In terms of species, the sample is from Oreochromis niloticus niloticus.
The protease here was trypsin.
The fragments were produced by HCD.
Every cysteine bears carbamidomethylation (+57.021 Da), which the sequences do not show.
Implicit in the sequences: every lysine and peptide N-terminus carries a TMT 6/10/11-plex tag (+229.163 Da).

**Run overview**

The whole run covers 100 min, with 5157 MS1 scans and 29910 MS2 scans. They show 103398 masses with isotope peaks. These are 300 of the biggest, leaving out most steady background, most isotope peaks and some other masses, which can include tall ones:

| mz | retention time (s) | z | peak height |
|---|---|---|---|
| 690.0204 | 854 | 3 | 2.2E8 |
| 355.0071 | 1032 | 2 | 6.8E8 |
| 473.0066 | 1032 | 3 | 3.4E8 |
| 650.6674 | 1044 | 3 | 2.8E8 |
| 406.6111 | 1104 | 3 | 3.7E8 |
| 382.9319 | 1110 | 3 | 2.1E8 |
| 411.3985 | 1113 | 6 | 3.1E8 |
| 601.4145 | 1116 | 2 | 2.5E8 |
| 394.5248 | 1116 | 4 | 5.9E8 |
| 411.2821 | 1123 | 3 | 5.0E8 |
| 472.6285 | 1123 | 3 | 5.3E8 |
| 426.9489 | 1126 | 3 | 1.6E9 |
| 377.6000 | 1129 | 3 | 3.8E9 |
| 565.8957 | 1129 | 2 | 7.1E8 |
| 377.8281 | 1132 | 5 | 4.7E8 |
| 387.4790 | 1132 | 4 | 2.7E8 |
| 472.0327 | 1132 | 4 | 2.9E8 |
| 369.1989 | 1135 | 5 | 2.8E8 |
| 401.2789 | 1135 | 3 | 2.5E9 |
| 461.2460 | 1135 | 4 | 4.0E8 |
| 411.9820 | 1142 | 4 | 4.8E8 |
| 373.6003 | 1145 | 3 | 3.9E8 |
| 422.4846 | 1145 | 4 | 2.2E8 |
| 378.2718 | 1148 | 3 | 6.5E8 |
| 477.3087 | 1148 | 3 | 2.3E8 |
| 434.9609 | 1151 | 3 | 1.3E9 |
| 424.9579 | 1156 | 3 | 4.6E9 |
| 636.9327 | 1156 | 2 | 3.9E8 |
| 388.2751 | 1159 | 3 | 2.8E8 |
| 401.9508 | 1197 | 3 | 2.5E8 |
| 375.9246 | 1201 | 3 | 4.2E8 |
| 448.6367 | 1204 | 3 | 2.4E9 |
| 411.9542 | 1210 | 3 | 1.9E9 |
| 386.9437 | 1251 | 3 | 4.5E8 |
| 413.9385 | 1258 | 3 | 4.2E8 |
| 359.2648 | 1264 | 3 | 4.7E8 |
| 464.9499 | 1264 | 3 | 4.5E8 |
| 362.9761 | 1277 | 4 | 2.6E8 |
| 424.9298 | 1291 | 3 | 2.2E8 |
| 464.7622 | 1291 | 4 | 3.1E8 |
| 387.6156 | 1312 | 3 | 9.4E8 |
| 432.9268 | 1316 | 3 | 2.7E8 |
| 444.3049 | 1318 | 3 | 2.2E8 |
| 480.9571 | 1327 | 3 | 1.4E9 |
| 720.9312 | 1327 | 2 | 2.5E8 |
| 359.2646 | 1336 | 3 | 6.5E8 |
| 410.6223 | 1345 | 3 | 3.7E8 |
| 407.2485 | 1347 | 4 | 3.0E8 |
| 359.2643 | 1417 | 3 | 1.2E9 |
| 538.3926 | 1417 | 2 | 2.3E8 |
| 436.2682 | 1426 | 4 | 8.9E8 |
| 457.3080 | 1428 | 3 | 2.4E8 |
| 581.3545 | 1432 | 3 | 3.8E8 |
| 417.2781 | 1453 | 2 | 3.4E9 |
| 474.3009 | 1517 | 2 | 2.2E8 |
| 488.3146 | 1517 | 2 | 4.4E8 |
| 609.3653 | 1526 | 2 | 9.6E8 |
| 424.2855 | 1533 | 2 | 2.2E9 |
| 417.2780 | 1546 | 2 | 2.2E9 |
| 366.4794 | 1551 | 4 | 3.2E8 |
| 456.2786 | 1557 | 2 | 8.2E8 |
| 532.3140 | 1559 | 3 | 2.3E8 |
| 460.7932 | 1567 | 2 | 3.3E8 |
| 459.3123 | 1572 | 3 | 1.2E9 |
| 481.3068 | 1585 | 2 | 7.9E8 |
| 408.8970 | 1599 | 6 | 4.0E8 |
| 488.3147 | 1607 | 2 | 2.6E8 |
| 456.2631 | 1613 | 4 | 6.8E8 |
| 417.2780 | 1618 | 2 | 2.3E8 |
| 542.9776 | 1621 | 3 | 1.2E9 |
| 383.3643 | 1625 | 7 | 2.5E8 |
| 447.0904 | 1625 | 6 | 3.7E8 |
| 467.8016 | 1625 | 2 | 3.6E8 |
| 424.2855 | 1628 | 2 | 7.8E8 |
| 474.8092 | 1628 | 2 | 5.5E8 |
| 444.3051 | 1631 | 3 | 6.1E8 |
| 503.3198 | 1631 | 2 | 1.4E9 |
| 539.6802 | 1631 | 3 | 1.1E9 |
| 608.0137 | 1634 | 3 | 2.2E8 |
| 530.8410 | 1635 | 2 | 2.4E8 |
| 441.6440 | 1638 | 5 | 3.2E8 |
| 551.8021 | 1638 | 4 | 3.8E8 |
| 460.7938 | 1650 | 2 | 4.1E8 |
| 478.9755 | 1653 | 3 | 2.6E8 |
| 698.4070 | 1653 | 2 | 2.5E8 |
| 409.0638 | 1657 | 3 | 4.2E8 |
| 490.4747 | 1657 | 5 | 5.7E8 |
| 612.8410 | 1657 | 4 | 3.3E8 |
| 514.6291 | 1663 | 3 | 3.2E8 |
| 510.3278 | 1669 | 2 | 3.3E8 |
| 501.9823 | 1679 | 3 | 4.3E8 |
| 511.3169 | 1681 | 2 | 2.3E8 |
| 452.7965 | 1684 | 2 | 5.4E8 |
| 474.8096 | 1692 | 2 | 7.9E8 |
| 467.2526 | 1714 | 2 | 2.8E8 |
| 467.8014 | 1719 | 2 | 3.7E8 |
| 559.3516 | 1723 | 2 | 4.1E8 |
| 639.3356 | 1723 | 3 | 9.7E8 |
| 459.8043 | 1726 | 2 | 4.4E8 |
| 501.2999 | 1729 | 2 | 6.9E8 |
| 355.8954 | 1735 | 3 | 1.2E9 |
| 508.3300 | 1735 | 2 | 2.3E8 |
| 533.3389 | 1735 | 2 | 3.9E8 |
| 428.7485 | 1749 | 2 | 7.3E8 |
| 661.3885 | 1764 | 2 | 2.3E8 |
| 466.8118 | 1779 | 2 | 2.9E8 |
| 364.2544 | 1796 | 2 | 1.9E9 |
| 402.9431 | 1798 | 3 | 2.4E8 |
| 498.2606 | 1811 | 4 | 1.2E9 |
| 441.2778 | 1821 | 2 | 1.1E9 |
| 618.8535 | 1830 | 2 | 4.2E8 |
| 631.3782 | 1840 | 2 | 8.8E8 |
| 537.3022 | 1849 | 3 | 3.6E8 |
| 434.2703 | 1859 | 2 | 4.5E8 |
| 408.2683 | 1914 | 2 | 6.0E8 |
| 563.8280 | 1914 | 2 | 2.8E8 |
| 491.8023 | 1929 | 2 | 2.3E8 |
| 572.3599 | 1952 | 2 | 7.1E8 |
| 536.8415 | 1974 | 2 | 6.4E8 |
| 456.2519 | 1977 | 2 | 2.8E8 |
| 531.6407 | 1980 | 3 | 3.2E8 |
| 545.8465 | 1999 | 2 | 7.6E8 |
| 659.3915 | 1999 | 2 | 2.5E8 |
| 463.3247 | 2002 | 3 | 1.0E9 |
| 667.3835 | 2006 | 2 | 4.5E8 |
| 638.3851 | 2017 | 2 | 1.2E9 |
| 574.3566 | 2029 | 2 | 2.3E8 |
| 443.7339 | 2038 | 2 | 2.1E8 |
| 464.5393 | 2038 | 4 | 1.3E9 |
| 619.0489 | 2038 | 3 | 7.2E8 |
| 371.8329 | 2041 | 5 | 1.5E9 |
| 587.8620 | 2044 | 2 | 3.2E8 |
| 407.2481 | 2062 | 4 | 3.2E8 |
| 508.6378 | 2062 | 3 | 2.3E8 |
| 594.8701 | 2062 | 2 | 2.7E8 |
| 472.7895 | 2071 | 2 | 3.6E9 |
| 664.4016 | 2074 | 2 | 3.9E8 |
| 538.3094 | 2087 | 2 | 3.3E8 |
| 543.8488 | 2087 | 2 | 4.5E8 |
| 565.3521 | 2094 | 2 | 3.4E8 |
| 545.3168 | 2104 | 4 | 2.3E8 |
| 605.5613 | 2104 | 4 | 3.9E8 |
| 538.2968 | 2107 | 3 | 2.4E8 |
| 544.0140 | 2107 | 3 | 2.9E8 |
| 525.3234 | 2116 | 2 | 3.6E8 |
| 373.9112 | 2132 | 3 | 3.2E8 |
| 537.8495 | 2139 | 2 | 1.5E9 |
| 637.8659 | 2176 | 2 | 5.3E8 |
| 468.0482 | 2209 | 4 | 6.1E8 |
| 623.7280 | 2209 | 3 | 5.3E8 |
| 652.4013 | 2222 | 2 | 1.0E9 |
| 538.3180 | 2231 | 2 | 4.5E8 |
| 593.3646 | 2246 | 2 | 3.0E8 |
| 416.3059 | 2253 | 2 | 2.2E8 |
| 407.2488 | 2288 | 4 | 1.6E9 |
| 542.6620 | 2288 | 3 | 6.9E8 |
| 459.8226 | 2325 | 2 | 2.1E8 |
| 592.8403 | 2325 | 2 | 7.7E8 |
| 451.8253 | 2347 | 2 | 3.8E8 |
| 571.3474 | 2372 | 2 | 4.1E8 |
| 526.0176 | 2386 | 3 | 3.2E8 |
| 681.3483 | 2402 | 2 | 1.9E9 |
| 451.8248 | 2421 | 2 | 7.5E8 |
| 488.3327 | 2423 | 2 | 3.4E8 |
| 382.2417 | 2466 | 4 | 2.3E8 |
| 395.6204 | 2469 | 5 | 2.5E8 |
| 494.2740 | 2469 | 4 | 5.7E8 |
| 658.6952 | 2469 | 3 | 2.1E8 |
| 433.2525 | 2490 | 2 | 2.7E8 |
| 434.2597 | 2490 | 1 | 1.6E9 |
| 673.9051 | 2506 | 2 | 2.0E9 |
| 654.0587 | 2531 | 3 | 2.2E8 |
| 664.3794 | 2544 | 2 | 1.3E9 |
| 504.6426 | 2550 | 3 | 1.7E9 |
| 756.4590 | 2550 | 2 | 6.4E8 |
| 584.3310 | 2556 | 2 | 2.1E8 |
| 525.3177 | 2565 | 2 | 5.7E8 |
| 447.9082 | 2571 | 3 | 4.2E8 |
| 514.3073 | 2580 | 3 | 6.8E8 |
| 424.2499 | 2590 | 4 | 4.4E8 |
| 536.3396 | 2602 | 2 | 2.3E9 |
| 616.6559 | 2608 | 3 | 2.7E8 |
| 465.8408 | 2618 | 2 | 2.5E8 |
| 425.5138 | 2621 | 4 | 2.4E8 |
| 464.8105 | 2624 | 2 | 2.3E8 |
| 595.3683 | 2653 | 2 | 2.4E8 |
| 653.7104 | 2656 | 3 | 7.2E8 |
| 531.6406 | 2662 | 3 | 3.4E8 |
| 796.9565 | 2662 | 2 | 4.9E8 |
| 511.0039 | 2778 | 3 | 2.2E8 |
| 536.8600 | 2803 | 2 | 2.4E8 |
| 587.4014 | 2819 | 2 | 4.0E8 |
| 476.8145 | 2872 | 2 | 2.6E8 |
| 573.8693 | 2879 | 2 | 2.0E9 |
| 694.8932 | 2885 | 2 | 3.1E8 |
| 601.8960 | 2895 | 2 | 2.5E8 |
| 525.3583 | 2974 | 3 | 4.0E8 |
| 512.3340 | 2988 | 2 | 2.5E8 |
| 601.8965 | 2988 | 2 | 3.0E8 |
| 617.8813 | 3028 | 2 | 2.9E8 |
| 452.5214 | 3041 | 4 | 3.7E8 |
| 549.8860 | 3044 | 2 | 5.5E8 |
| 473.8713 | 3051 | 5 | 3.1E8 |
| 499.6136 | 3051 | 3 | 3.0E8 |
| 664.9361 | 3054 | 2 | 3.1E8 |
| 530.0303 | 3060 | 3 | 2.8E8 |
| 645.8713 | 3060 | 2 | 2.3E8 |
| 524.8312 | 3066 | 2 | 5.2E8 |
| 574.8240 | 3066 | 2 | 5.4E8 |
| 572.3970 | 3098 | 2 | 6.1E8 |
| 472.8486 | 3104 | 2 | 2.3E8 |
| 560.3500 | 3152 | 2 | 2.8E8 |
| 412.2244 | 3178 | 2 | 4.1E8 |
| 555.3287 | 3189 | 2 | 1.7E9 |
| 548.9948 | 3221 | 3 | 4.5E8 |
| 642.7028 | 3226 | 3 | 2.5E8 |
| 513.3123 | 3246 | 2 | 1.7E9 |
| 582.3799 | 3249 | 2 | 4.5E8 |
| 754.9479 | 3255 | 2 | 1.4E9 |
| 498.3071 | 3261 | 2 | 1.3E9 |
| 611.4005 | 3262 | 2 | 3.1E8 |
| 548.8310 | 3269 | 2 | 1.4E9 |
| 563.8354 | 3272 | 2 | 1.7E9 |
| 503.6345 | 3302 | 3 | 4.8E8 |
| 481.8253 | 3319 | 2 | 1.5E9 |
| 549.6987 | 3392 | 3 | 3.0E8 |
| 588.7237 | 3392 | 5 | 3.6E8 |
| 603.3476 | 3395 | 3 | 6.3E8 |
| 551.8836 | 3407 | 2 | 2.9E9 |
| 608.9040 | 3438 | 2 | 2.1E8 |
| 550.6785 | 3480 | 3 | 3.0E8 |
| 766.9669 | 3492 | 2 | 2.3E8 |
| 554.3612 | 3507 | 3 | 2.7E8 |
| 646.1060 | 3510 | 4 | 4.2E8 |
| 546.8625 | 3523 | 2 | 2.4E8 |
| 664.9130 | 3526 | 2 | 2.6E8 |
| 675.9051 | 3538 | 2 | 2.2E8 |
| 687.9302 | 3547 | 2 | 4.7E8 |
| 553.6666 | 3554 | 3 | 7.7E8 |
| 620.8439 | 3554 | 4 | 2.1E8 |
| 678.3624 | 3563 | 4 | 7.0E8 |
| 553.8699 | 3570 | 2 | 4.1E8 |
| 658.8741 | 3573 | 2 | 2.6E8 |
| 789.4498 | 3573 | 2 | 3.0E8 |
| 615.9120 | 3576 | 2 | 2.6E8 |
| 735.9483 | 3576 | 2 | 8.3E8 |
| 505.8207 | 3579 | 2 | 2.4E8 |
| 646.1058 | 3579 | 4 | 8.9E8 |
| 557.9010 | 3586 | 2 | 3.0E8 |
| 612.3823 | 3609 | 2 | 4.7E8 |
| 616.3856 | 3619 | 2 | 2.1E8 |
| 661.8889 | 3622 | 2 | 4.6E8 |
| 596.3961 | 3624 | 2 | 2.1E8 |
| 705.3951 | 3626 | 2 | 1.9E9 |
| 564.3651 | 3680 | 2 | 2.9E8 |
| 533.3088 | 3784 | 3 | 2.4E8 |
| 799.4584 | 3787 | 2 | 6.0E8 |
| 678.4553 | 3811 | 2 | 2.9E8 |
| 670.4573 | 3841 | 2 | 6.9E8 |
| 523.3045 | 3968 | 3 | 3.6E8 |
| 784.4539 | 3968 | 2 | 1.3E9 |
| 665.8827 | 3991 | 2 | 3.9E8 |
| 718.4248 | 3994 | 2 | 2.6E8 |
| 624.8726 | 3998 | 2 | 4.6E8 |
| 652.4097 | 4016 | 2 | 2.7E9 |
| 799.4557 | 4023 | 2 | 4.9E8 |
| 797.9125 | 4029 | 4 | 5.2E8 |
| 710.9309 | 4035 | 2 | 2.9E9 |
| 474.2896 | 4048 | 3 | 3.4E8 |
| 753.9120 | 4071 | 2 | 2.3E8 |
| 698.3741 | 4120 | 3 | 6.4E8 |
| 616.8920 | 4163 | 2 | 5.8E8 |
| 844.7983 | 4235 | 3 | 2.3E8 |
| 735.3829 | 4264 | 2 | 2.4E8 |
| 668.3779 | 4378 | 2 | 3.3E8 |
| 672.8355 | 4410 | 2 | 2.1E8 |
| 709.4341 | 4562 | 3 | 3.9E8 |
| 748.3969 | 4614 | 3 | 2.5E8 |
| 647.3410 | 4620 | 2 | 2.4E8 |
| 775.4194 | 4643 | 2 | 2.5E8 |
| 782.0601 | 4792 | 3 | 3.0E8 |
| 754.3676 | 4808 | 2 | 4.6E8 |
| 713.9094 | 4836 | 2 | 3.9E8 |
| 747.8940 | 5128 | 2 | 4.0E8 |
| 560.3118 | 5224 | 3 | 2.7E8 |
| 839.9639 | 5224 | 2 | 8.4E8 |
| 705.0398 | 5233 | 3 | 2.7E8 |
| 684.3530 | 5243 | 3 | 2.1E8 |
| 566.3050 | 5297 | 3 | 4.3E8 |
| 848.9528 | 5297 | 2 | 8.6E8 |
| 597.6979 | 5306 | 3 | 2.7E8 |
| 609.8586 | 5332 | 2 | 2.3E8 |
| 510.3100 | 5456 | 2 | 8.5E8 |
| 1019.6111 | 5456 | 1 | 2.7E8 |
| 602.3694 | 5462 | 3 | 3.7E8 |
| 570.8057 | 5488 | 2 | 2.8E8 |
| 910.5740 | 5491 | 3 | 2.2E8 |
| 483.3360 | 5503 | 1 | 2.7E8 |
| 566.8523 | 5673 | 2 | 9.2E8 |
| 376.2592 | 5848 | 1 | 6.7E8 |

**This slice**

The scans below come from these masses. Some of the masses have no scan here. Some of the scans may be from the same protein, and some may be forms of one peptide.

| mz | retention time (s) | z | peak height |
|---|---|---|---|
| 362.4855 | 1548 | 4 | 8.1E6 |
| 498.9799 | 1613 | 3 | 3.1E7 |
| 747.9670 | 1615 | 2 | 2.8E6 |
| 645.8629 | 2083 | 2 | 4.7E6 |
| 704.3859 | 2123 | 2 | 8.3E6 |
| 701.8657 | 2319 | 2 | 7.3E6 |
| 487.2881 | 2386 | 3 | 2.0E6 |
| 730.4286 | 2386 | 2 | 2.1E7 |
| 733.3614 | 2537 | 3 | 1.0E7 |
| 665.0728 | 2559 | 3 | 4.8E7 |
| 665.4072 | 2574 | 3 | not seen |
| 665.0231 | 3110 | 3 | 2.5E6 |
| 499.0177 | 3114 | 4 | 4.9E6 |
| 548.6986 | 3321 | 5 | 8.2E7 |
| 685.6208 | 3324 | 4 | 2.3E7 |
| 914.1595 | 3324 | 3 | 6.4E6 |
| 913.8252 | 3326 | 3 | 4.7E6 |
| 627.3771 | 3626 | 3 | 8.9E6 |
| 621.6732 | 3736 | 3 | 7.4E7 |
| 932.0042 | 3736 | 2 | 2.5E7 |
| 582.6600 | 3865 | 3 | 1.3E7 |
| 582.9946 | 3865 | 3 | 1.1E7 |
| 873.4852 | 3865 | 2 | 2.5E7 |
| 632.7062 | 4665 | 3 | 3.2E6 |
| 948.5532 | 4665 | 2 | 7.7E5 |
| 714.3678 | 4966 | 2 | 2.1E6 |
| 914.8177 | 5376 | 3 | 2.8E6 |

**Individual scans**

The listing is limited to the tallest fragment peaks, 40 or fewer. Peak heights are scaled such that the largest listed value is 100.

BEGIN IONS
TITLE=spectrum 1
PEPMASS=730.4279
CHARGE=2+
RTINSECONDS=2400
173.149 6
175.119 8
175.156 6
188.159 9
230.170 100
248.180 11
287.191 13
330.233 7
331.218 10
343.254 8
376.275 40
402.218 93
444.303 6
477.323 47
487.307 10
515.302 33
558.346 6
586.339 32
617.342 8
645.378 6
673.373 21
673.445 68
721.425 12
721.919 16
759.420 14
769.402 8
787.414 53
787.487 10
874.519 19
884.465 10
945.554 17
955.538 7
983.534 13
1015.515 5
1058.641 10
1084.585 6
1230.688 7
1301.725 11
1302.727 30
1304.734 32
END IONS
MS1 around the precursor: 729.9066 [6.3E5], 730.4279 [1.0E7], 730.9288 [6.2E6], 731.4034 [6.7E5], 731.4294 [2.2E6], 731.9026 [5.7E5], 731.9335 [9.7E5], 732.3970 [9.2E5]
Matches: {"GDIASNPVTK": "very high, 99%"}
Fragment assignments: intact tag 230.170; b2+ 402.218; y4+ 673.445; b6+ 787.414; y2+ 477.323; y1+ 376.275; b3+ 515.302; b4+ 586.339; b5+ 673.373; y6+ 874.519; y7+ 945.554; p-NH3++ 721.919; a6+ 759.420; b1+ 287.191; b8+ 983.534; p-H2O++ 721.425; y8+ 1058.641; a3+ 487.307; b7+ 884.465; y5+ 787.487; b6-H2O+ 769.402; a8+ 955.538; b9+ 1084.585; a4+ 558.346; a5+ 645.378

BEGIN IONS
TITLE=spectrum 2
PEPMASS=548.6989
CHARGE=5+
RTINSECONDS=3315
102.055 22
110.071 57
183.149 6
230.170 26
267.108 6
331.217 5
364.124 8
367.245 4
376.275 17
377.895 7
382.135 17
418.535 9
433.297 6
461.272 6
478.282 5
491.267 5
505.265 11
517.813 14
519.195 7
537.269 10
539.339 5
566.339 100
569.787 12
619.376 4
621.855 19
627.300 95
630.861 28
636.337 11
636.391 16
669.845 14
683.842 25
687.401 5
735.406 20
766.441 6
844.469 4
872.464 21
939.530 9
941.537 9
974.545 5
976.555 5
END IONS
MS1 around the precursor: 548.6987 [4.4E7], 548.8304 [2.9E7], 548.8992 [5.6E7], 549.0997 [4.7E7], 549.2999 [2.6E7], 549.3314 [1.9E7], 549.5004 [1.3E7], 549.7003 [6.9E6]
Matches: {"FCVVHHEDLIEPLREPYK": "very high, 99%"}
Fragment assignments: y7++ 566.339; b8++ 627.300; imm. H 110.071; y8++ 630.861; intact tag 230.170; b9++ 683.842; imm. E 102.055; b5+ 872.464; b4+ 735.406; y8-H2O++ 621.855; HED internal 382.135; y1+ 376.275; y3+ 636.391; y6++ 517.813; b7++ 569.787; b6++ 505.265; b3+ 636.337; b2+ 537.269; b8+++ 418.535; HED-H2O internal 364.124; HHED internal 519.195; y7+++ 377.895; y5++ 461.272; HE internal 267.108; y2+ 539.339; y9++ 687.401; a5+ 844.469; PLR internal 367.245

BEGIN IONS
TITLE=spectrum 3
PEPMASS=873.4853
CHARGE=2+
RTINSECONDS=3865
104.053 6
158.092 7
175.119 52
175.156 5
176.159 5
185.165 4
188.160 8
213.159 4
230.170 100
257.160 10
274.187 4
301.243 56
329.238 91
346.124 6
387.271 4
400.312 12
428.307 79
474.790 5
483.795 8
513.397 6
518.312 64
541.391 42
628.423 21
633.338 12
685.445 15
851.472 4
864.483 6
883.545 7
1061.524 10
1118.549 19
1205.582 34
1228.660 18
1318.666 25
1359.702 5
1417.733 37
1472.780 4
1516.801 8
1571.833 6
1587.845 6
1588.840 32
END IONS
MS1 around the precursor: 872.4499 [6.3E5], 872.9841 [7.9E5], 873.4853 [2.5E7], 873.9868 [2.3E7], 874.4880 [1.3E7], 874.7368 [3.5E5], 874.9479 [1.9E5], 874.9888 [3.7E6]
Matches: {"VVISGPTTEDMLVR": "very high, 99%"}
Fragment assignments: intact tag 230.170; b1+ 329.238; b2+ 428.307; y4+ 518.312; a1+ 301.243; y1+ 175.119; b3+ 541.391; y13+ 1417.733; y11+ 1205.582; y12+ 1318.666; b4+ 628.423; y10+ 1118.549; b10+ 1228.660; b5+ 685.445; y5+ 633.338; a2+ 400.312; y2-NH3+ 257.160; y9+ 1061.524; y1-NH3+ 158.092; b7+ 883.545; a3+ 513.397; imm. M 104.053; p-H2O++ 864.483; TED internal 346.124; b11+ 1359.702; y2+ 274.187; y3+ 387.271; VI-CO internal 185.165; VI internal 213.159; b12+ 1472.780

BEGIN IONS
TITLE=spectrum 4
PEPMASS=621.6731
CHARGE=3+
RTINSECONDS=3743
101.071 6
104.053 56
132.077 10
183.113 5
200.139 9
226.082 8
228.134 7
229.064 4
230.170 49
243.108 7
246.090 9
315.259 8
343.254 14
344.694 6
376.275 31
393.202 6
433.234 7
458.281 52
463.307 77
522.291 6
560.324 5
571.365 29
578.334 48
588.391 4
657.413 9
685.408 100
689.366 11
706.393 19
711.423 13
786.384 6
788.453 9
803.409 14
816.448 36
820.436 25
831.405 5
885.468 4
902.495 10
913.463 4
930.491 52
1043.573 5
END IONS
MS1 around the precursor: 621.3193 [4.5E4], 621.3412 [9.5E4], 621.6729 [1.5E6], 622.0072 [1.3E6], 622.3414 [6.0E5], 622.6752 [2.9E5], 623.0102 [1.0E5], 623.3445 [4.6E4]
Matches: {"IDLNMNINQDSK": "very high, 99%"}
Fragment assignments: b4+ 685.408; y2+ 463.307; imm. M 104.053; b6+ 930.491; b2+ 458.281; intact tag 230.170; y3+ 578.334; b5+ 816.448; y1+ 376.275; b3+ 571.365; y5+ 820.436; y4+ 706.393; y5-NH3+ 803.409; b1+ 343.254; y4-NH3+ 689.366; a6+ 902.495; a5+ 788.453; NM internal 246.090; a4+ 657.413; LN-CO internal 200.139; a1+ 315.259; LN internal 228.134; NQ internal 243.108; y4-H2O++ 344.694; imm. Q 101.071; y3-H2O+ 560.324; b7+ 1043.573; b6-NH3+ 913.463

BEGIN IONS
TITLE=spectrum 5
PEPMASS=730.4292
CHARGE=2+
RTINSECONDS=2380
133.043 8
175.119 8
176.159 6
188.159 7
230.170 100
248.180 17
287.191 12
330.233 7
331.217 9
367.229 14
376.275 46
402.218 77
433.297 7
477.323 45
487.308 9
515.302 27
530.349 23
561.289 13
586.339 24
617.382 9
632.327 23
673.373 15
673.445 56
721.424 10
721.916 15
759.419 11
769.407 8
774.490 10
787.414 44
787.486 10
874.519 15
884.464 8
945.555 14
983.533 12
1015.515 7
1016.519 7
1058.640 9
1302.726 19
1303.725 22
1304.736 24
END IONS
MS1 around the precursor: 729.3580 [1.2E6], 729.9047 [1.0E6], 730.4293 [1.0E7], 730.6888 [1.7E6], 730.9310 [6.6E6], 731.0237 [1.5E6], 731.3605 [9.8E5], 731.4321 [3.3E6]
The same precursor as scan 1 and at about the same time. The peaks in common include that scan's b8+, y1+, y2+, y4+, y5+, y6+, y7+ and y8+.
Matches: {"GDIASNPVTK": "very high, 99%"}
Fragment assignments: intact tag 230.170; b2+ 402.218; y4+ 673.445; y1+ 376.275; y2+ 477.323; b6+ 787.414; b3+ 515.302; b4+ 586.339; p-NH3++ 721.916; y6+ 874.519; b5+ 673.373; y7+ 945.555; b1+ 287.191; b8+ 983.533; a6+ 759.419; y5+ 787.486; p-H2O++ 721.424; y8+ 1058.640; a3+ 487.308; b6-H2O+ 769.407; b7+ 884.464

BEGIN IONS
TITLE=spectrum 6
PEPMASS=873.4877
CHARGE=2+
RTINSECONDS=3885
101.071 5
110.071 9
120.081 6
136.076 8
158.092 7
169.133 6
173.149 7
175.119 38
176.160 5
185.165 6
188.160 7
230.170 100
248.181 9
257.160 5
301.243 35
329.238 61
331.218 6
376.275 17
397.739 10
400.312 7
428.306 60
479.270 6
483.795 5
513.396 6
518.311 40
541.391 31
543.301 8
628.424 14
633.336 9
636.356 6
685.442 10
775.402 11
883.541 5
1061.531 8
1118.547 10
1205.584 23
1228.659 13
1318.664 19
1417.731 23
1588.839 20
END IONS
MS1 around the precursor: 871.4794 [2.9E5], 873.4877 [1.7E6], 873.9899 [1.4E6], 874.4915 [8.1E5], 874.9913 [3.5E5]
The same precursor as scan 3 and at about the same time. Recurring here: that scan's y1+, y4+, y5+, y9+, y10+, y11+, y12+ and y13+.
Matches: {"VVISGPTTEDMLVR": "very high, 99%"}
Fragment assignments: intact tag 230.170; b1+ 329.238; b2+ 428.306; y4+ 518.311; y1+ 175.119; a1+ 301.243; b3+ 541.391; y13+ 1417.731; y11+ 1205.584; y12+ 1318.664; b4+ 628.424; b10+ 1228.659; b5+ 685.442; y10+ 1118.547; y5+ 633.336; y9+ 1061.531; y1-NH3+ 158.092; a2+ 400.312; a3+ 513.396; y2-NH3+ 257.160; b7+ 883.541

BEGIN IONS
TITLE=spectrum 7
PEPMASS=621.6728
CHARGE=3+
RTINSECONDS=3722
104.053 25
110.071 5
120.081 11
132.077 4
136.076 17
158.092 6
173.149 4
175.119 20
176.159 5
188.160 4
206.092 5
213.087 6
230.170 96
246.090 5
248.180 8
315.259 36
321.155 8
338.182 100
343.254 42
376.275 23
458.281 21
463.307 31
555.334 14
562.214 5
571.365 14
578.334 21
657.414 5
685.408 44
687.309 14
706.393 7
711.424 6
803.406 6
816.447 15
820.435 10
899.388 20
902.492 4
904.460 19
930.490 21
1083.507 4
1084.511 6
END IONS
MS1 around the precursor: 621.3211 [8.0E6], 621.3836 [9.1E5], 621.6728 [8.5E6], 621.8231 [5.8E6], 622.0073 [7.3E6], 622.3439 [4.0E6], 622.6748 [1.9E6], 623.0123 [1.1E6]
Same precursor as scan 4 and at about the same time. Recurring here: that scan's b4+, b5+, b6+, y1+, y2+, y3+, y4+ and y5+.
Matches: {"IDLNMNINQDSK": "very high, 99%"}
Fragment assignments: intact tag 230.170; b4+ 685.408; b1+ 343.254; a1+ 315.259; y2+ 463.307; imm. M 104.053; y1+ 376.275; b2+ 458.281; y3+ 578.334; b6+ 930.490; b5+ 816.447; b3+ 571.365; y5+ 820.435; y4+ 706.393; y5-NH3+ 803.406; a4+ 657.414; NM internal 246.090; a6+ 902.492

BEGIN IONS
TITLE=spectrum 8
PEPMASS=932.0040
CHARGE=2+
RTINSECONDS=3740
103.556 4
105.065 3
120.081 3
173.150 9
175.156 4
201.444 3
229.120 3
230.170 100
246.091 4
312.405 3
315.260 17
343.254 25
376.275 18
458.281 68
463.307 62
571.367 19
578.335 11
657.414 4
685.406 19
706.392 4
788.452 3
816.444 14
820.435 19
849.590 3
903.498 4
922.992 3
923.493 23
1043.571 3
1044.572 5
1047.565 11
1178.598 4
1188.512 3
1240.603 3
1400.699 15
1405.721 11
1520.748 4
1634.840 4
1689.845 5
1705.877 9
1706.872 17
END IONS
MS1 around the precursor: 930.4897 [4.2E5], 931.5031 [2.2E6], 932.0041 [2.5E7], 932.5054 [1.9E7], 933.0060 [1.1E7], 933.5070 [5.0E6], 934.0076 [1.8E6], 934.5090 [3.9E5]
The same neutral mass as scan 7, at another charge and at about the same time. Recurring here: scan 7's b3+, b4+, b5+, y1+, y2+, y3+, y4+ and y5+.
Matches: {"IDLNMNINQDSK": "very high, 99%"}
Fragment assignments: intact tag 230.170; b2+ 458.281; y2+ 463.307; b1+ 343.254; p-NH3++ 923.493; b4+ 685.406; b3+ 571.367; y5+ 820.435; y1+ 376.275; a1+ 315.260; b10+ 1400.699; b5+ 816.444; y10+ 1405.721; y3+ 578.335; y7+ 1047.565; y8+ 1178.598; y4+ 706.392; a4+ 657.414; NM internal 246.091; y11+ 1520.748; a5+ 788.452; b7+ 1043.571; p-H2O++ 922.992

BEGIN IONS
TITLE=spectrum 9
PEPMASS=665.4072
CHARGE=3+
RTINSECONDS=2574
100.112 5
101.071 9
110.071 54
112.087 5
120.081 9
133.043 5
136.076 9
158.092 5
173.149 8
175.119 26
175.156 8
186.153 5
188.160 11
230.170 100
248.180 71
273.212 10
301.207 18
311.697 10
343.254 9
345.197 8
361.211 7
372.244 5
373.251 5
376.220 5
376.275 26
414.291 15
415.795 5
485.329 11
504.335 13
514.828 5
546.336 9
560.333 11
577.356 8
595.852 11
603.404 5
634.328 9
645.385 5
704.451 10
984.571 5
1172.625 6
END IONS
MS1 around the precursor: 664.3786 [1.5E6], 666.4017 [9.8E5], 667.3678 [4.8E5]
Matches: {"KGTITCAVTVQK as its M+1 isotope": "very high, 99%"}
Fragment assignments: intact tag 230.170; y1+ 376.275; y2+ 504.335; b7++ 595.852; b6++ 560.333; y4+ 704.451; imm. Q 101.071; b3++ 373.251; imm. C(cam) 133.043; y3+ 603.404; b8++ 645.385

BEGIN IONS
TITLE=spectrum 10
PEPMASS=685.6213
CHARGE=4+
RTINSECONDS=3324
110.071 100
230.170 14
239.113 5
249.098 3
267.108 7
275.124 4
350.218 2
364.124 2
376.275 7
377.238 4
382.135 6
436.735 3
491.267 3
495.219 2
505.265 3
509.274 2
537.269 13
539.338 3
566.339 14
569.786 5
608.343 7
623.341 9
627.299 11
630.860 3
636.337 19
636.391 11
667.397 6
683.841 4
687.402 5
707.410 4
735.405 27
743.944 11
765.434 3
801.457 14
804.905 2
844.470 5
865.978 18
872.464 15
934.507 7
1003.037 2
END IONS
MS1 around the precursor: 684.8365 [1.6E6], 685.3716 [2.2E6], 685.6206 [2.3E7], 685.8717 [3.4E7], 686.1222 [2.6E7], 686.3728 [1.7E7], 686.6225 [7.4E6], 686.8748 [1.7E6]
The same neutral mass as scan 2, at another charge and at about the same time. The peaks in common include scan 2's b8++, b9++, y1+, y2+, y3+, y7++, y8++ and y9++.
Matches: {"FCVVHHEDLIEPLREPYK": "very high, 99%"}
Fragment assignments: imm. H 110.071; b4+ 735.405; b3+ 636.337; y12++ 865.978; b5+ 872.464; y7++ 566.339; y11++ 801.457; intact tag 230.170; b2+ 537.269; y3+ 636.391; b8++ 627.299; y10++ 743.944; y13+++ 623.341; HE internal 267.108; y13++ 934.507; a3+ 608.343; y1+ 376.275; HED internal 382.135; y9++ 687.402; a5+ 844.470; HE-CO internal 239.113; b7++ 569.786; a4+ 707.410; b9++ 683.841; b1+ 377.238; HH internal 275.124; y8++ 630.860; y4+ 765.434; HE-H2O internal 249.098; b5++ 436.735; b6++ 505.265; y2+ 539.338; HED-H2O internal 364.124; b11++ 804.905; HEDL internal 495.219; a2+ 509.274; y14++ 1003.037

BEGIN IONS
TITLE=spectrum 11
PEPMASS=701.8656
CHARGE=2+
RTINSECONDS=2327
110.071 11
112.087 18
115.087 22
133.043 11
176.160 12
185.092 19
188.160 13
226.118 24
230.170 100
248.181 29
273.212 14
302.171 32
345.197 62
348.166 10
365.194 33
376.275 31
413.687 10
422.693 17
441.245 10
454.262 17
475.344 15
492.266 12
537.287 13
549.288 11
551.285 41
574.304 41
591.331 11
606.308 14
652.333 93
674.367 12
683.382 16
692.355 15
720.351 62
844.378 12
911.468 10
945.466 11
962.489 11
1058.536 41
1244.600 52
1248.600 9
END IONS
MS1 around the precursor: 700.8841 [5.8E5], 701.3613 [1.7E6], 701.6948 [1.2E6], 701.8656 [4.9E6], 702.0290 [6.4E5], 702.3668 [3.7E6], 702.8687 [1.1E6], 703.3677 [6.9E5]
Matches: {"DFGGNPQRPSV": "very high, 99%"}
Fragment assignments: intact tag 230.170; b1+ 345.197; b5+ 720.351; b8++ 551.285; y10+ 1058.536; y3+ 302.171; imm. R-NH3 112.087; y6+ 683.382; a5+ 692.355; b4+ 606.308; b2+ 492.266; b7+ 945.466; b3+ 549.288; y4-NH3+ 441.245; y9+ 911.468

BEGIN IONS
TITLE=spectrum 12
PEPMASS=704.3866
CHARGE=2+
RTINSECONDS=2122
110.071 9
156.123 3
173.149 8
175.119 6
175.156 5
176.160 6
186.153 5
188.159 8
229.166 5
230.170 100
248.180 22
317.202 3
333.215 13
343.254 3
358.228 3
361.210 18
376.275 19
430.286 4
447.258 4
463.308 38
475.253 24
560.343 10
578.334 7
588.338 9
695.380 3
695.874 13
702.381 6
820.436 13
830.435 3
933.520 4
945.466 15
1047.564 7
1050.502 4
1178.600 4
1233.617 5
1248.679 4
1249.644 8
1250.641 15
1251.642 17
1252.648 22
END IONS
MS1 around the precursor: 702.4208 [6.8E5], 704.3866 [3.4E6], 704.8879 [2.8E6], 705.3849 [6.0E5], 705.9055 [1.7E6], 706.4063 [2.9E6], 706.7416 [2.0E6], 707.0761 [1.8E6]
Against scan 8, the neutral mass is about 455.23 Da lighter. Recurring here: that scan's y1+, y2+, y3+, y5+ and y7+. Moved by the same mass: that scan's b5+ to 361.210 (b1+ here), b7+ to 588.338 (b3+ here), b10+ to 945.466 (b6+ here).
Matches: {"MNINQDSK": "very high, 99%"}
Fragment assignments: intact tag 230.170; y2+ 463.308; b2+ 475.253; y1+ 376.275; b1+ 361.210; b6+ 945.466; y5+ 820.436; p-NH3++ 695.874; a1+ 333.215; a3+ 560.343; b3+ 588.338; y7+ 1047.564; y3+ 578.334; b4+ 702.381; y6+ 933.520; a2+ 447.258; b5+ 830.435; p-H2O++ 695.380

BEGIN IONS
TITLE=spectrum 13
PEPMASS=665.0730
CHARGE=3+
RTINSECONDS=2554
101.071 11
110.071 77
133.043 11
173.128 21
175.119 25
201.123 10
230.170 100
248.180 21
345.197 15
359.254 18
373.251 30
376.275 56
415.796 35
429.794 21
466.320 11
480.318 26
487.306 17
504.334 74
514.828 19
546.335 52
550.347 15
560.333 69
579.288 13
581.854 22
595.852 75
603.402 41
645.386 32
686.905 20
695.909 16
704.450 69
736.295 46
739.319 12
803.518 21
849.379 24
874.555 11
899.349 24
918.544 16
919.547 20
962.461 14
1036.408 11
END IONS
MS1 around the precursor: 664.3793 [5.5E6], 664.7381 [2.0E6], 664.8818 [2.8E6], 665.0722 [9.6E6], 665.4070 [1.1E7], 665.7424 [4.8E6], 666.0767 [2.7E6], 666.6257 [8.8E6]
Matches: {"KGTITCAVTVQK": "very high, 99%"}
Fragment assignments: intact tag 230.170; b7++ 595.852; y2+ 504.334; y4+ 704.450; b6++ 560.333; y1+ 376.275; y3+ 603.402; b8++ 645.386; b3++ 373.251; b5++ 480.318; y5+ 803.518; VT-CO internal 173.128; b4++ 429.794; b9-H2O++ 686.905; y2-NH3+ 487.306; b9++ 695.909; imm. Q 101.071; imm. C(cam) 133.043; y6+ 874.555; VT internal 201.123

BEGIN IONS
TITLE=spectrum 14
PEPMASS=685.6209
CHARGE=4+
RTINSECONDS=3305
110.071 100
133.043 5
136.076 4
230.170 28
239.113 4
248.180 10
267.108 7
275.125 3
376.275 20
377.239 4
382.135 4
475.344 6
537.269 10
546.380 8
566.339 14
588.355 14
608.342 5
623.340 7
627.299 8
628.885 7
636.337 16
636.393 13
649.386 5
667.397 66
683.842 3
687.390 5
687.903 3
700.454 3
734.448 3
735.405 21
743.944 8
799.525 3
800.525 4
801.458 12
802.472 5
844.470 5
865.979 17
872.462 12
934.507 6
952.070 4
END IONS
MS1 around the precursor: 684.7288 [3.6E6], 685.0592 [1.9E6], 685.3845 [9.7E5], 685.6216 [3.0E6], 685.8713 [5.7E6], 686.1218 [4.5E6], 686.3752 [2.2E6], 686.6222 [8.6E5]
Same precursor as scan 10 and at about the same time. Shared peaks include scan 10's y1+, y3+, y7++, y10++, y11++, y12++, y13++ and y13+++.
Matches: {"FCVVHHEDLIEPLREPYK": "very high, 99%"}
Fragment assignments: imm. H 110.071; intact tag 230.170; b4+ 735.405; y1+ 376.275; y12++ 865.979; b3+ 636.337; y7++ 566.339; y3+ 636.393; y11++ 801.458; b5+ 872.462; b2+ 537.269; y10++ 743.944; b8++ 627.299; y13+++ 623.340; HE internal 267.108; y13++ 934.507; imm. C(cam) 133.043; a5+ 844.470; a3+ 608.342; b1+ 377.239; imm. Y 136.076; HED internal 382.135; HE-CO internal 239.113; b9++ 683.842; HH internal 275.125

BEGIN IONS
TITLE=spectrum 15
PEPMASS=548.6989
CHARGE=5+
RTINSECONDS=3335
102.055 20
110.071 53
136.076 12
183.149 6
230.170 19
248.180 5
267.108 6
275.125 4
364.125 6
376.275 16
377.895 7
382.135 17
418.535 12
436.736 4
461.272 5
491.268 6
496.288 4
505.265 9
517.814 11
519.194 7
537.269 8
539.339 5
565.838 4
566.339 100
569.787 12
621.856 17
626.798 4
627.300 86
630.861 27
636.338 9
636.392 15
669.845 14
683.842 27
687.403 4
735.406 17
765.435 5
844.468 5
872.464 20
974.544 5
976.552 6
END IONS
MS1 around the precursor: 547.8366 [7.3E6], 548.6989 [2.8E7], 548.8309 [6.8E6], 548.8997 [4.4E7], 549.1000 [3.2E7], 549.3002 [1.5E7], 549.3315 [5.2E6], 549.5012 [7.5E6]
Same precursor as scan 2 and at about the same time. Shared peaks include scan 2's y2+, y3+, y5++, y6++, y7++, y7+++, y8++ and y9++.
Matches: {"FCVVHHEDLIEPLREPYK": "very high, 99%"}
Fragment assignments: y7++ 566.339; b8++ 627.300; imm. H 110.071; b9++ 683.842; y8++ 630.861; imm. E 102.055; b5+ 872.464; intact tag 230.170; y8-H2O++ 621.856; b4+ 735.406; HED internal 382.135; y1+ 376.275; y3+ 636.392; b8+++ 418.535; imm. Y 136.076; b7++ 569.787; y6++ 517.814; b6++ 505.265; b3+ 636.338; b2+ 537.269; HHED internal 519.194; y7+++ 377.895; HED-H2O internal 364.125; HE internal 267.108; y2+ 539.339; y5++ 461.272; y4+ 765.435; a5+ 844.468; y9++ 687.403; b5++ 436.736; EPLR internal 496.288; HH internal 275.125

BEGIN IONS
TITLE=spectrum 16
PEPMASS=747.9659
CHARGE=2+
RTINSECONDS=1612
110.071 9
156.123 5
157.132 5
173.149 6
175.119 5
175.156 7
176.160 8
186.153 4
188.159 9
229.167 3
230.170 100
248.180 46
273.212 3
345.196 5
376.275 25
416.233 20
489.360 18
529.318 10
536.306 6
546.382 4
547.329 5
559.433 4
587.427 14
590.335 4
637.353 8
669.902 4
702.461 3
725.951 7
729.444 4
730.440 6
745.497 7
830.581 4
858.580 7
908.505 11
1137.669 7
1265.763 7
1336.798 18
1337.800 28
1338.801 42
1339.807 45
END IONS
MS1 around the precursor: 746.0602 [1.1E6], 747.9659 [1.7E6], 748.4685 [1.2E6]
Matches: {"KGTITCK": "very high, 98%"}
Fragment assignments: intact tag 230.170; y1+ 376.275; b1+ 587.427; y6+ 908.505; y3+ 637.353; b4+ 858.580; b3+ 745.497; y2+ 536.306; a4+ 830.581; a1+ 559.433

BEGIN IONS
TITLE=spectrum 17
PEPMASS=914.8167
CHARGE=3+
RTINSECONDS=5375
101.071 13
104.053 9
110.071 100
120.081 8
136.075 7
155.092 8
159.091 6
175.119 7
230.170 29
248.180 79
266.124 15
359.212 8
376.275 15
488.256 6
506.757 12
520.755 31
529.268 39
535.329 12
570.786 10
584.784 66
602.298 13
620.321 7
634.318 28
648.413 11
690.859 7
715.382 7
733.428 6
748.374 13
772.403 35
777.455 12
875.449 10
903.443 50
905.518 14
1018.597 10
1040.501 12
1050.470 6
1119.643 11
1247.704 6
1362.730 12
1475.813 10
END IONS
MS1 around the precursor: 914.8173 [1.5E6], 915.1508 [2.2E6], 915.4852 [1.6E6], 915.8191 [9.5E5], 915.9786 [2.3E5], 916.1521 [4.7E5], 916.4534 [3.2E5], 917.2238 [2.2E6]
Matches: none found

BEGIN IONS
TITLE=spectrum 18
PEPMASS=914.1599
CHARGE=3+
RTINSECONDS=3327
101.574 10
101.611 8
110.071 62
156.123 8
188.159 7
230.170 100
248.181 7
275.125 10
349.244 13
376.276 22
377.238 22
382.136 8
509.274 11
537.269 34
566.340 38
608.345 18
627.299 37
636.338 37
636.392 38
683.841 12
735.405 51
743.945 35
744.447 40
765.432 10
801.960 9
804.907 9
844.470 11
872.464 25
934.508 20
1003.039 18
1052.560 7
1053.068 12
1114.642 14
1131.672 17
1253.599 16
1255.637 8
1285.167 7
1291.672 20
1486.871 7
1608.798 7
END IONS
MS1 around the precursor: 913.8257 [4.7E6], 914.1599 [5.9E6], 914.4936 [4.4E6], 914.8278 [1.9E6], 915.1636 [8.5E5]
Matches: {"FCVVHHEDLIEPLREPYK as its M+1 isotope": "very high, 99%"}
Fragment assignments: intact tag 230.170; imm. H 110.071; b4+ 735.405; y10++ M+1 744.447; y3+ 636.392; y7++ 566.340; b3+ 636.338; b8++ 627.299; y10++ 743.945; b2+ 537.269; b5+ 872.464; y1+ 376.276; b1+ 377.238; y13++ 934.508; y14++ 1003.039; a3+ 608.345; y7+ 1131.672; b8+ 1253.599; y7-NH3+ 1114.642; a1+ 349.244; b9++ 683.841; a5+ 844.470; a2+ 509.274; HH internal 275.125; y4+ 765.432; b11++ 804.907; HED internal 382.136; b11+ 1608.798; y10+ 1486.871

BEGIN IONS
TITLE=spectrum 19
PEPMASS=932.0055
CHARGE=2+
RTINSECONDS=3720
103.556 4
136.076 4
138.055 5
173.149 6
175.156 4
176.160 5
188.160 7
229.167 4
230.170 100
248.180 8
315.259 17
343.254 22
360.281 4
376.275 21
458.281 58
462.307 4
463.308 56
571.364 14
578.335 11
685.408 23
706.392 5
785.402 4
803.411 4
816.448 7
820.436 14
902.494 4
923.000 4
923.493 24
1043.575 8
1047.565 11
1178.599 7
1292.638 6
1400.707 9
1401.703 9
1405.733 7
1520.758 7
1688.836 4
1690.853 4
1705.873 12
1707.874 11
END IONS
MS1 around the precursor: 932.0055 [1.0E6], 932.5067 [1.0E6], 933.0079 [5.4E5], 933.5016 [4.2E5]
Same neutral mass as scan 7, in a different charge state and at about the same time. Recurring here: that scan's b3+, b4+, b5+, y1+, y2+, y3+, y4+ and y5+.
Matches: {"IDLNMNINQDSK": "very high, 99%"}
Fragment assignments: intact tag 230.170; b2+ 458.281; y2+ 463.308; p-NH3++ 923.493; b4+ 685.408; b1+ 343.254; y1+ 376.275; a1+ 315.259; y5+ 820.436; b3+ 571.364; y7+ 1047.565; y3+ 578.335; b10+ M+1 1401.703; b10+ 1400.707; b7+ 1043.575; y10+ 1405.733; y11+ 1520.758; b5+ 816.448; y8+ 1178.599; y9+ 1292.638; y4+ 706.392; p-H2O++ 923.000; y5-NH3+ 803.411

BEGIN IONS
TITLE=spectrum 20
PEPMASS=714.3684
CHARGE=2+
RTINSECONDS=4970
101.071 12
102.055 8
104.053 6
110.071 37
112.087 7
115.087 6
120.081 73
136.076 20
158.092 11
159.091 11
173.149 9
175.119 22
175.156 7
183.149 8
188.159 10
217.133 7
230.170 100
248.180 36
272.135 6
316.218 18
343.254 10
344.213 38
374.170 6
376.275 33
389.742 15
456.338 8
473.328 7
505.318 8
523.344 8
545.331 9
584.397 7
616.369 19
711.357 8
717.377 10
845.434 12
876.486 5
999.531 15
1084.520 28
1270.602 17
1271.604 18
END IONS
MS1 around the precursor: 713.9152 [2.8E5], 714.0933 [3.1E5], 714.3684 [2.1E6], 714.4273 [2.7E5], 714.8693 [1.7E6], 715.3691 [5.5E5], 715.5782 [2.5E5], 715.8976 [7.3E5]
Matches: {"NPFEQFFGGR": "high, 90%"}
Fragment assignments: intact tag 230.170; imm. F 120.081; b1+ 344.213; y9+ 1084.520; y1+ 175.119; a1+ 316.218; imm. Q 101.071; b5+ 845.434; y1-NH3+ 158.092; b4+ 717.377; imm. E 102.055; y6+ 711.357; imm. R-NH3 112.087; PFE internal 374.170; y3-NH3+ 272.135

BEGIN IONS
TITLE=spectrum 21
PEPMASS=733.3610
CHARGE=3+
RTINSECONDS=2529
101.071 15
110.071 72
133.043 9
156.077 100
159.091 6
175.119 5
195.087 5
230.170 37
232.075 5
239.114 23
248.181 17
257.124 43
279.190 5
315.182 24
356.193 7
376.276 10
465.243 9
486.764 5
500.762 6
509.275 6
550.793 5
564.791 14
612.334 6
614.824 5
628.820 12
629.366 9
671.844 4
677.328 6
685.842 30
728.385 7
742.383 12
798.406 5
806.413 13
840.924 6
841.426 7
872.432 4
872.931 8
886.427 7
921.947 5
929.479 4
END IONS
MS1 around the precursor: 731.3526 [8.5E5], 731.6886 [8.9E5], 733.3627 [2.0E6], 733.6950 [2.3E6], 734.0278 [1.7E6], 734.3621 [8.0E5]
Matches: {"RQDWNAQQNLQCAVTH": "very high, 99%"}
Fragment assignments: y1+ 156.077; imm. H 110.071; y2+ 257.124; intact tag 230.170; b9++ 685.842; b3++ 315.182; y2-H2O+ 239.114; imm. Q 101.071; b7++ 564.791; b11++ 806.413; b8++ 628.820; b10++ 742.383; imm. C(cam) 133.043; b5++ 465.243; y3+ 356.193; b12++ 886.427; b6++ 500.762; imm. W 159.091; b9-NH3++ 677.328; b3-NH3+ 612.334; b13++ 921.947; CA internal 232.075; b4-NH3+ 798.406; b5+ 929.479

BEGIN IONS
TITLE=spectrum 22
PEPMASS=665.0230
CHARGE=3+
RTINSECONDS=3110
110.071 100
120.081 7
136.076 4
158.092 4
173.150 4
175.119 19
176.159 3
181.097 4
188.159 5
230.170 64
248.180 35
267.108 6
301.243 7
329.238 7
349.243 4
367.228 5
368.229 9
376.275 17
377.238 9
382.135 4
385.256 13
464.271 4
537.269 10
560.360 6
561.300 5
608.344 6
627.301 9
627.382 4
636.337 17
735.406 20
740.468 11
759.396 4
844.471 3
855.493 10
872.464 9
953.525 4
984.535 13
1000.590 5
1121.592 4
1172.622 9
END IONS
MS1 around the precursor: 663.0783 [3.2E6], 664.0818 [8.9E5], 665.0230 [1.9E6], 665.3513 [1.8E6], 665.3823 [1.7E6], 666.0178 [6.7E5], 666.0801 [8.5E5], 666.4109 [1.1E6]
Against scan 14, this peptide measures about 746.41 Da lighter. Recurring here: scan 14's b1+, b2+, b3+, b4+, b5+ and b8++. Shifted by that mass, divided by the ion's charge: that scan's y13++ to 561.300 (y9++ here).
Matches: {"FCVVHHEDLIEPLR": "very high, 99%"}
Fragment assignments: imm. H 110.071; intact tag 230.170; b4+ 735.406; y1+ 175.119; b3+ 636.337; y3+ 385.256; y8+ 984.535; y6+ 740.468; y7+ 855.493; b2+ 537.269; b5+ 872.464; b8++ 627.301; b1+ 377.238; y3-NH3+ 368.229; imm. F 120.081; HE internal 267.108; a3+ 608.344; y9++ 561.300; y9+ 1121.592; HED internal 382.135; a1+ 349.243; y1-NH3+ 158.092; y5+ 627.382; a5+ 844.471

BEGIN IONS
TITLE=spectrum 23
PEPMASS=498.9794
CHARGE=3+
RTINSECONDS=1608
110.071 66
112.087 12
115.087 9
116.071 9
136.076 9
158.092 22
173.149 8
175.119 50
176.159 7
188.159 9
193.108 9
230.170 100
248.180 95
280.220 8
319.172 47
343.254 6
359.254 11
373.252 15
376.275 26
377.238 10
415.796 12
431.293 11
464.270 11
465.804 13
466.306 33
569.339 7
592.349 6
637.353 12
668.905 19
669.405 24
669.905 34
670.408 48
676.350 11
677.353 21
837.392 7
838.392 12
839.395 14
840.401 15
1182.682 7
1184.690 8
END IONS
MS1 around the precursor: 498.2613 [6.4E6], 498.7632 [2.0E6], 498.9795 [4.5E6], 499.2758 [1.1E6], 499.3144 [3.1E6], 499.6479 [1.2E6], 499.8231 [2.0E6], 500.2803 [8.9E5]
Matches: {"KGTITCK": "high, 90%"}
Fragment assignments: intact tag 230.170; y1+ 376.275; b3++ 373.252; y3+ 637.353; y1-NH3+ 359.254

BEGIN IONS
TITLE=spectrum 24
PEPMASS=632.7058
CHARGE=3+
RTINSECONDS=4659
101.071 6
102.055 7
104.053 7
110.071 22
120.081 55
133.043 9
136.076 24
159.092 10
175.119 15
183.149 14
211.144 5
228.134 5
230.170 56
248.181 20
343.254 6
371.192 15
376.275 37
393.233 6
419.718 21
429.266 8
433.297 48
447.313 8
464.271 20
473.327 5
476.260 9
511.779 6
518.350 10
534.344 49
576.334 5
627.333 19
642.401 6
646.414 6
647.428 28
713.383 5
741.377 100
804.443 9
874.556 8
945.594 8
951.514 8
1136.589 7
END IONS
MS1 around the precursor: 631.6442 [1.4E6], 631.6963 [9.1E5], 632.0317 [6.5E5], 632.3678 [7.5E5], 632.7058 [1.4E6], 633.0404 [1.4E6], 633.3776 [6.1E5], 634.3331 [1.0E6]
Matches: {"YAYNPLAGGLLTGK": "very high, 99%"}
Fragment assignments: b4+ 741.377; intact tag 230.170; y3+ 534.344; y2+ 433.297; y1+ 376.275; y4+ 647.428; imm. Y 136.076; b2+ 464.271; b3+ 627.333; PL-CO internal 183.149; y7+ 874.556; b6+ 951.514; y7-NH3++ 429.266; y8+ 945.594; b9+ 1136.589; b1+ 393.233; a4+ 713.383; PL internal 211.144; GGL internal 228.134

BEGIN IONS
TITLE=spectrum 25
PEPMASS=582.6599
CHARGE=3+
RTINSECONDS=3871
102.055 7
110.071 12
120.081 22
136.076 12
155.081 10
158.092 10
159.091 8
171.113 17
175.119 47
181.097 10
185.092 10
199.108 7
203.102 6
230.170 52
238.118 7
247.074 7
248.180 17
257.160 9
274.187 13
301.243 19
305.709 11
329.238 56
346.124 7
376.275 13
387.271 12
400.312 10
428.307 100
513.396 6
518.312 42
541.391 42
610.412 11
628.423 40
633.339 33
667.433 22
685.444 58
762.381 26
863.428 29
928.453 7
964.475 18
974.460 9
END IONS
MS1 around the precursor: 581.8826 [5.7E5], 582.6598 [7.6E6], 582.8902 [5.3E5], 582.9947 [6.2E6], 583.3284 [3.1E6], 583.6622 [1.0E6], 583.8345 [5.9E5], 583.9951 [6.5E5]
The same neutral mass as scan 3, in a different charge state and at about the same time. The peaks in common include that scan's b3+, b4+, b5+, y1+, y2+, y3+, y4+ and y5+.
Matches: {"VVISGPTTEDMLVR": "very high, 99%"}
Fragment assignments: b2+ 428.307; b5+ 685.444; b1+ 329.238; intact tag 230.170; y1+ 175.119; b3+ 541.391; y4+ 518.312; b4+ 628.423; y5+ 633.339; y7+ 863.428; y6+ 762.381; b5-H2O+ 667.433; a1+ 301.243; y8+ 964.475; PT-CO internal 171.113; y2+ 274.187; y3+ 387.271; b4-H2O+ 610.412; TT-H2O internal 185.092; a2+ 400.312; PT-H2O internal 181.097; GP internal 155.081; y1-NH3+ 158.092; y2-NH3+ 257.160; PT internal 199.108; TED internal 346.124; DM internal 247.074; imm. E 102.055; a3+ 513.396; TT internal 203.102

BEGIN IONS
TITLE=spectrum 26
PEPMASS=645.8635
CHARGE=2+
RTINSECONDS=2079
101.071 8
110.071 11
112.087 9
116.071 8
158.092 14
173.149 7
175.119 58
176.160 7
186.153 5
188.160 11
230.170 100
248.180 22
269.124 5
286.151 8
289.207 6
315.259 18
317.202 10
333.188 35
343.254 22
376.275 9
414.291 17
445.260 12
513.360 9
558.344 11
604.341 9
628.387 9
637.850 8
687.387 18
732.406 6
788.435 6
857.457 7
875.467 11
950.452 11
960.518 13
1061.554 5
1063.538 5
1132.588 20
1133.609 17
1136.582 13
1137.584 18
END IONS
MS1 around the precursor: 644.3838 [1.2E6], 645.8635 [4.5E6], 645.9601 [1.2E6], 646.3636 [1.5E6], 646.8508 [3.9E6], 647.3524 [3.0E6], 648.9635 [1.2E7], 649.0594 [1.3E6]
Matches: {"SQLETSLQR": "very high, 99%"}
Fragment assignments: intact tag 230.170; y1+ 175.119; b4+ 687.387; y1-NH3+ 158.092; b2+ 445.260; b6+ 875.467; b3+ 558.344; b1+ 317.202; y5+ 604.341; imm. R-NH3 112.087; imm. Q 101.071; y2-NH3+ 286.151; b6-H2O+ 857.457; a1+ 289.207; b5+ 788.435

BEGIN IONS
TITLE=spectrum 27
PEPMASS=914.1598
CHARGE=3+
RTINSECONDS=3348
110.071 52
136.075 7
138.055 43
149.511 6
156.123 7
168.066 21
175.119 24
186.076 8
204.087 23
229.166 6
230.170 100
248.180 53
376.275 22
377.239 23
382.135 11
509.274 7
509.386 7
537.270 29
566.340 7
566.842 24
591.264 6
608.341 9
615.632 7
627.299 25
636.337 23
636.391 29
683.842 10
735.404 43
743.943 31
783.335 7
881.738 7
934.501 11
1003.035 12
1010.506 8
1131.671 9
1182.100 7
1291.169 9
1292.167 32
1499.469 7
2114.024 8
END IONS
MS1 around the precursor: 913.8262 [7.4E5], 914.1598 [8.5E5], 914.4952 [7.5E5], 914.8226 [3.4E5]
Matches: {"FCVVHHEDLIEPLREPYK as its M+1 isotope": "very high, 99%"}
Fragment assignments: intact tag 230.170; imm. H 110.071; b4+ 735.404; y10++ 743.943; b2+ 537.270; y3+ 636.391; b8++ 627.299; y7++ M+1 566.842; b3+ 636.337; b1+ 377.239; y1+ 376.275; y14++ 1003.035; HED internal 382.135; y13++ 934.501; b9++ 683.842; a3+ 608.341; y7+ 1131.671; imm. Y 136.075; y7++ 566.340; a2+ 509.274

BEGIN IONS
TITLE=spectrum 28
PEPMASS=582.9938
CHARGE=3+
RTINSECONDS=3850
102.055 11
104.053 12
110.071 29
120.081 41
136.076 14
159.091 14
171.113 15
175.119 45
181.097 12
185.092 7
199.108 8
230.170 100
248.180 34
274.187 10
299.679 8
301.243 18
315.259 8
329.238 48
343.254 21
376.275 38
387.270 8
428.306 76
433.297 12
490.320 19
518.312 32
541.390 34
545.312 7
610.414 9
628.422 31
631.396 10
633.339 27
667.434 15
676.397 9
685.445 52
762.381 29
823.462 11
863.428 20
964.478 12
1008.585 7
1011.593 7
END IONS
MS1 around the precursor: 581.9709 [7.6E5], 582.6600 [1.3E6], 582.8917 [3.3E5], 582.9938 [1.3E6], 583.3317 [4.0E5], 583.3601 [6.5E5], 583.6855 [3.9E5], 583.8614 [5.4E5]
Matches: {"VVISGPTTEDMLVR as its M+1 isotope": "very high, 99%"}
Fragment assignments: intact tag 230.170; b2+ 428.306; b5+ 685.445; b1+ 329.238; y1+ 175.119; b3+ 541.390; y4+ 518.312; b4+ 628.422; y6+ 762.381; y5+ 633.339; y7+ 863.428; a1+ 301.243; b5-H2O+ 667.434; PT-CO internal 171.113; y8+ 964.478; imm. M 104.053; PT-H2O internal 181.097; imm. E 102.055; y2+ 274.187; b4-H2O+ 610.414; y3+ 387.270; PT internal 199.108

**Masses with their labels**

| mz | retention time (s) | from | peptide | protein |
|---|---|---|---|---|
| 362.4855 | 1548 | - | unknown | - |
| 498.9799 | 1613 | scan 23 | KGTITCK | a variant or close relative of IgM heavy chain secreted form (A0A126CRL5) |
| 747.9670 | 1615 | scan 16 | KGTITCK | a variant or close relative of IgM heavy chain secreted form (A0A126CRL5) |
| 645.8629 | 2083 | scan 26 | SQLETSLQR | AKR7L |
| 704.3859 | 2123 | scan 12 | MNINQDSK | IgM heavy chain secreted form (A0A126CRL5) |
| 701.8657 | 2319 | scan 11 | DFGGNPQRPSV | IgM heavy chain secreted form (A0A126CRL5) |
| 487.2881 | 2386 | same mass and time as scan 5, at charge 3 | GDIASNPVTK | IgM heavy chain secreted form (A0A126CRL5) |
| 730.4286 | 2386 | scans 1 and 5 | GDIASNPVTK | IgM heavy chain secreted form (A0A126CRL5) |
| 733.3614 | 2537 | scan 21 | RQDWNAQQNLQCAVTH | IgM heavy chain secreted form (A0A126CRL5) |
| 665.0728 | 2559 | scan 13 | KGTITCAVTVQK | IgM heavy chain secreted form (A0A126CRL5) |
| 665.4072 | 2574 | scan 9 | KGTITCAVTVQK as its M+1 isotope | IgM heavy chain secreted form (A0A126CRL5) |
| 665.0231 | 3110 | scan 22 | FCVVHHEDLIEPLR | IgM heavy chain secreted form (A0A126CRL5) |
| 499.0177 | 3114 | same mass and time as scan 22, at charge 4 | FCVVHHEDLIEPLR | IgM heavy chain secreted form (A0A126CRL5) |
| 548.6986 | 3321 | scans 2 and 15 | FCVVHHEDLIEPLREPYK | IgM heavy chain secreted form (A0A126CRL5) |
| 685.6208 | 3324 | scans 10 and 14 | FCVVHHEDLIEPLREPYK | IgM heavy chain secreted form (A0A126CRL5) |
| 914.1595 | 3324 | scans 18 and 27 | FCVVHHEDLIEPLREPYK as its M+1 isotope | IgM heavy chain secreted form (A0A126CRL5) |
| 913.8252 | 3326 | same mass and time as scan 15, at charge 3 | FCVVHHEDLIEPLREPYK | IgM heavy chain secreted form (A0A126CRL5) |
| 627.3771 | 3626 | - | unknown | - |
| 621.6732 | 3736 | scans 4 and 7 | IDLNMNINQDSK | IgM heavy chain secreted form (A0A126CRL5) |
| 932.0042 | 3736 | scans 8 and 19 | IDLNMNINQDSK | IgM heavy chain secreted form (A0A126CRL5) |
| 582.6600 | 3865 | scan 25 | VVISGPTTEDMLVR | IgM heavy chain secreted form (A0A126CRL5) |
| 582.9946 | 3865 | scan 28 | VVISGPTTEDMLVR as its M+1 isotope | IgM heavy chain secreted form (A0A126CRL5) |
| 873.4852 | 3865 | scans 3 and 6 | VVISGPTTEDMLVR | IgM heavy chain secreted form (A0A126CRL5) |
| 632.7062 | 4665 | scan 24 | YAYNPLAGGLLTGK | AKR7L |
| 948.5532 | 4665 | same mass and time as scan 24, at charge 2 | YAYNPLAGGLLTGK | AKR7L |
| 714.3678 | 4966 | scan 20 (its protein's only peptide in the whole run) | NPFEQFFGGR | dnajb1b (rests on one peptide) |
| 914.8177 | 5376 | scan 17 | unknown | - |

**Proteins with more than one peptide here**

- Scans 1, 2, 3, 4, 5, 6, 7, 8, 9, 10, 11, 12, 13, 14, 15, 16, 18, 19, 21, 22, 23, 25, 27 and 28: 10 peptides of IgM heavy chain secreted form (A0A126CRL5) or of its close relatives.
- Scans 24 and 26: 2 peptides of Aldo-keto reductase family 7 like/pseudo (AKR7L, I3KA56). These scans cover residues 119-127 and 221-234 of its 361 residues.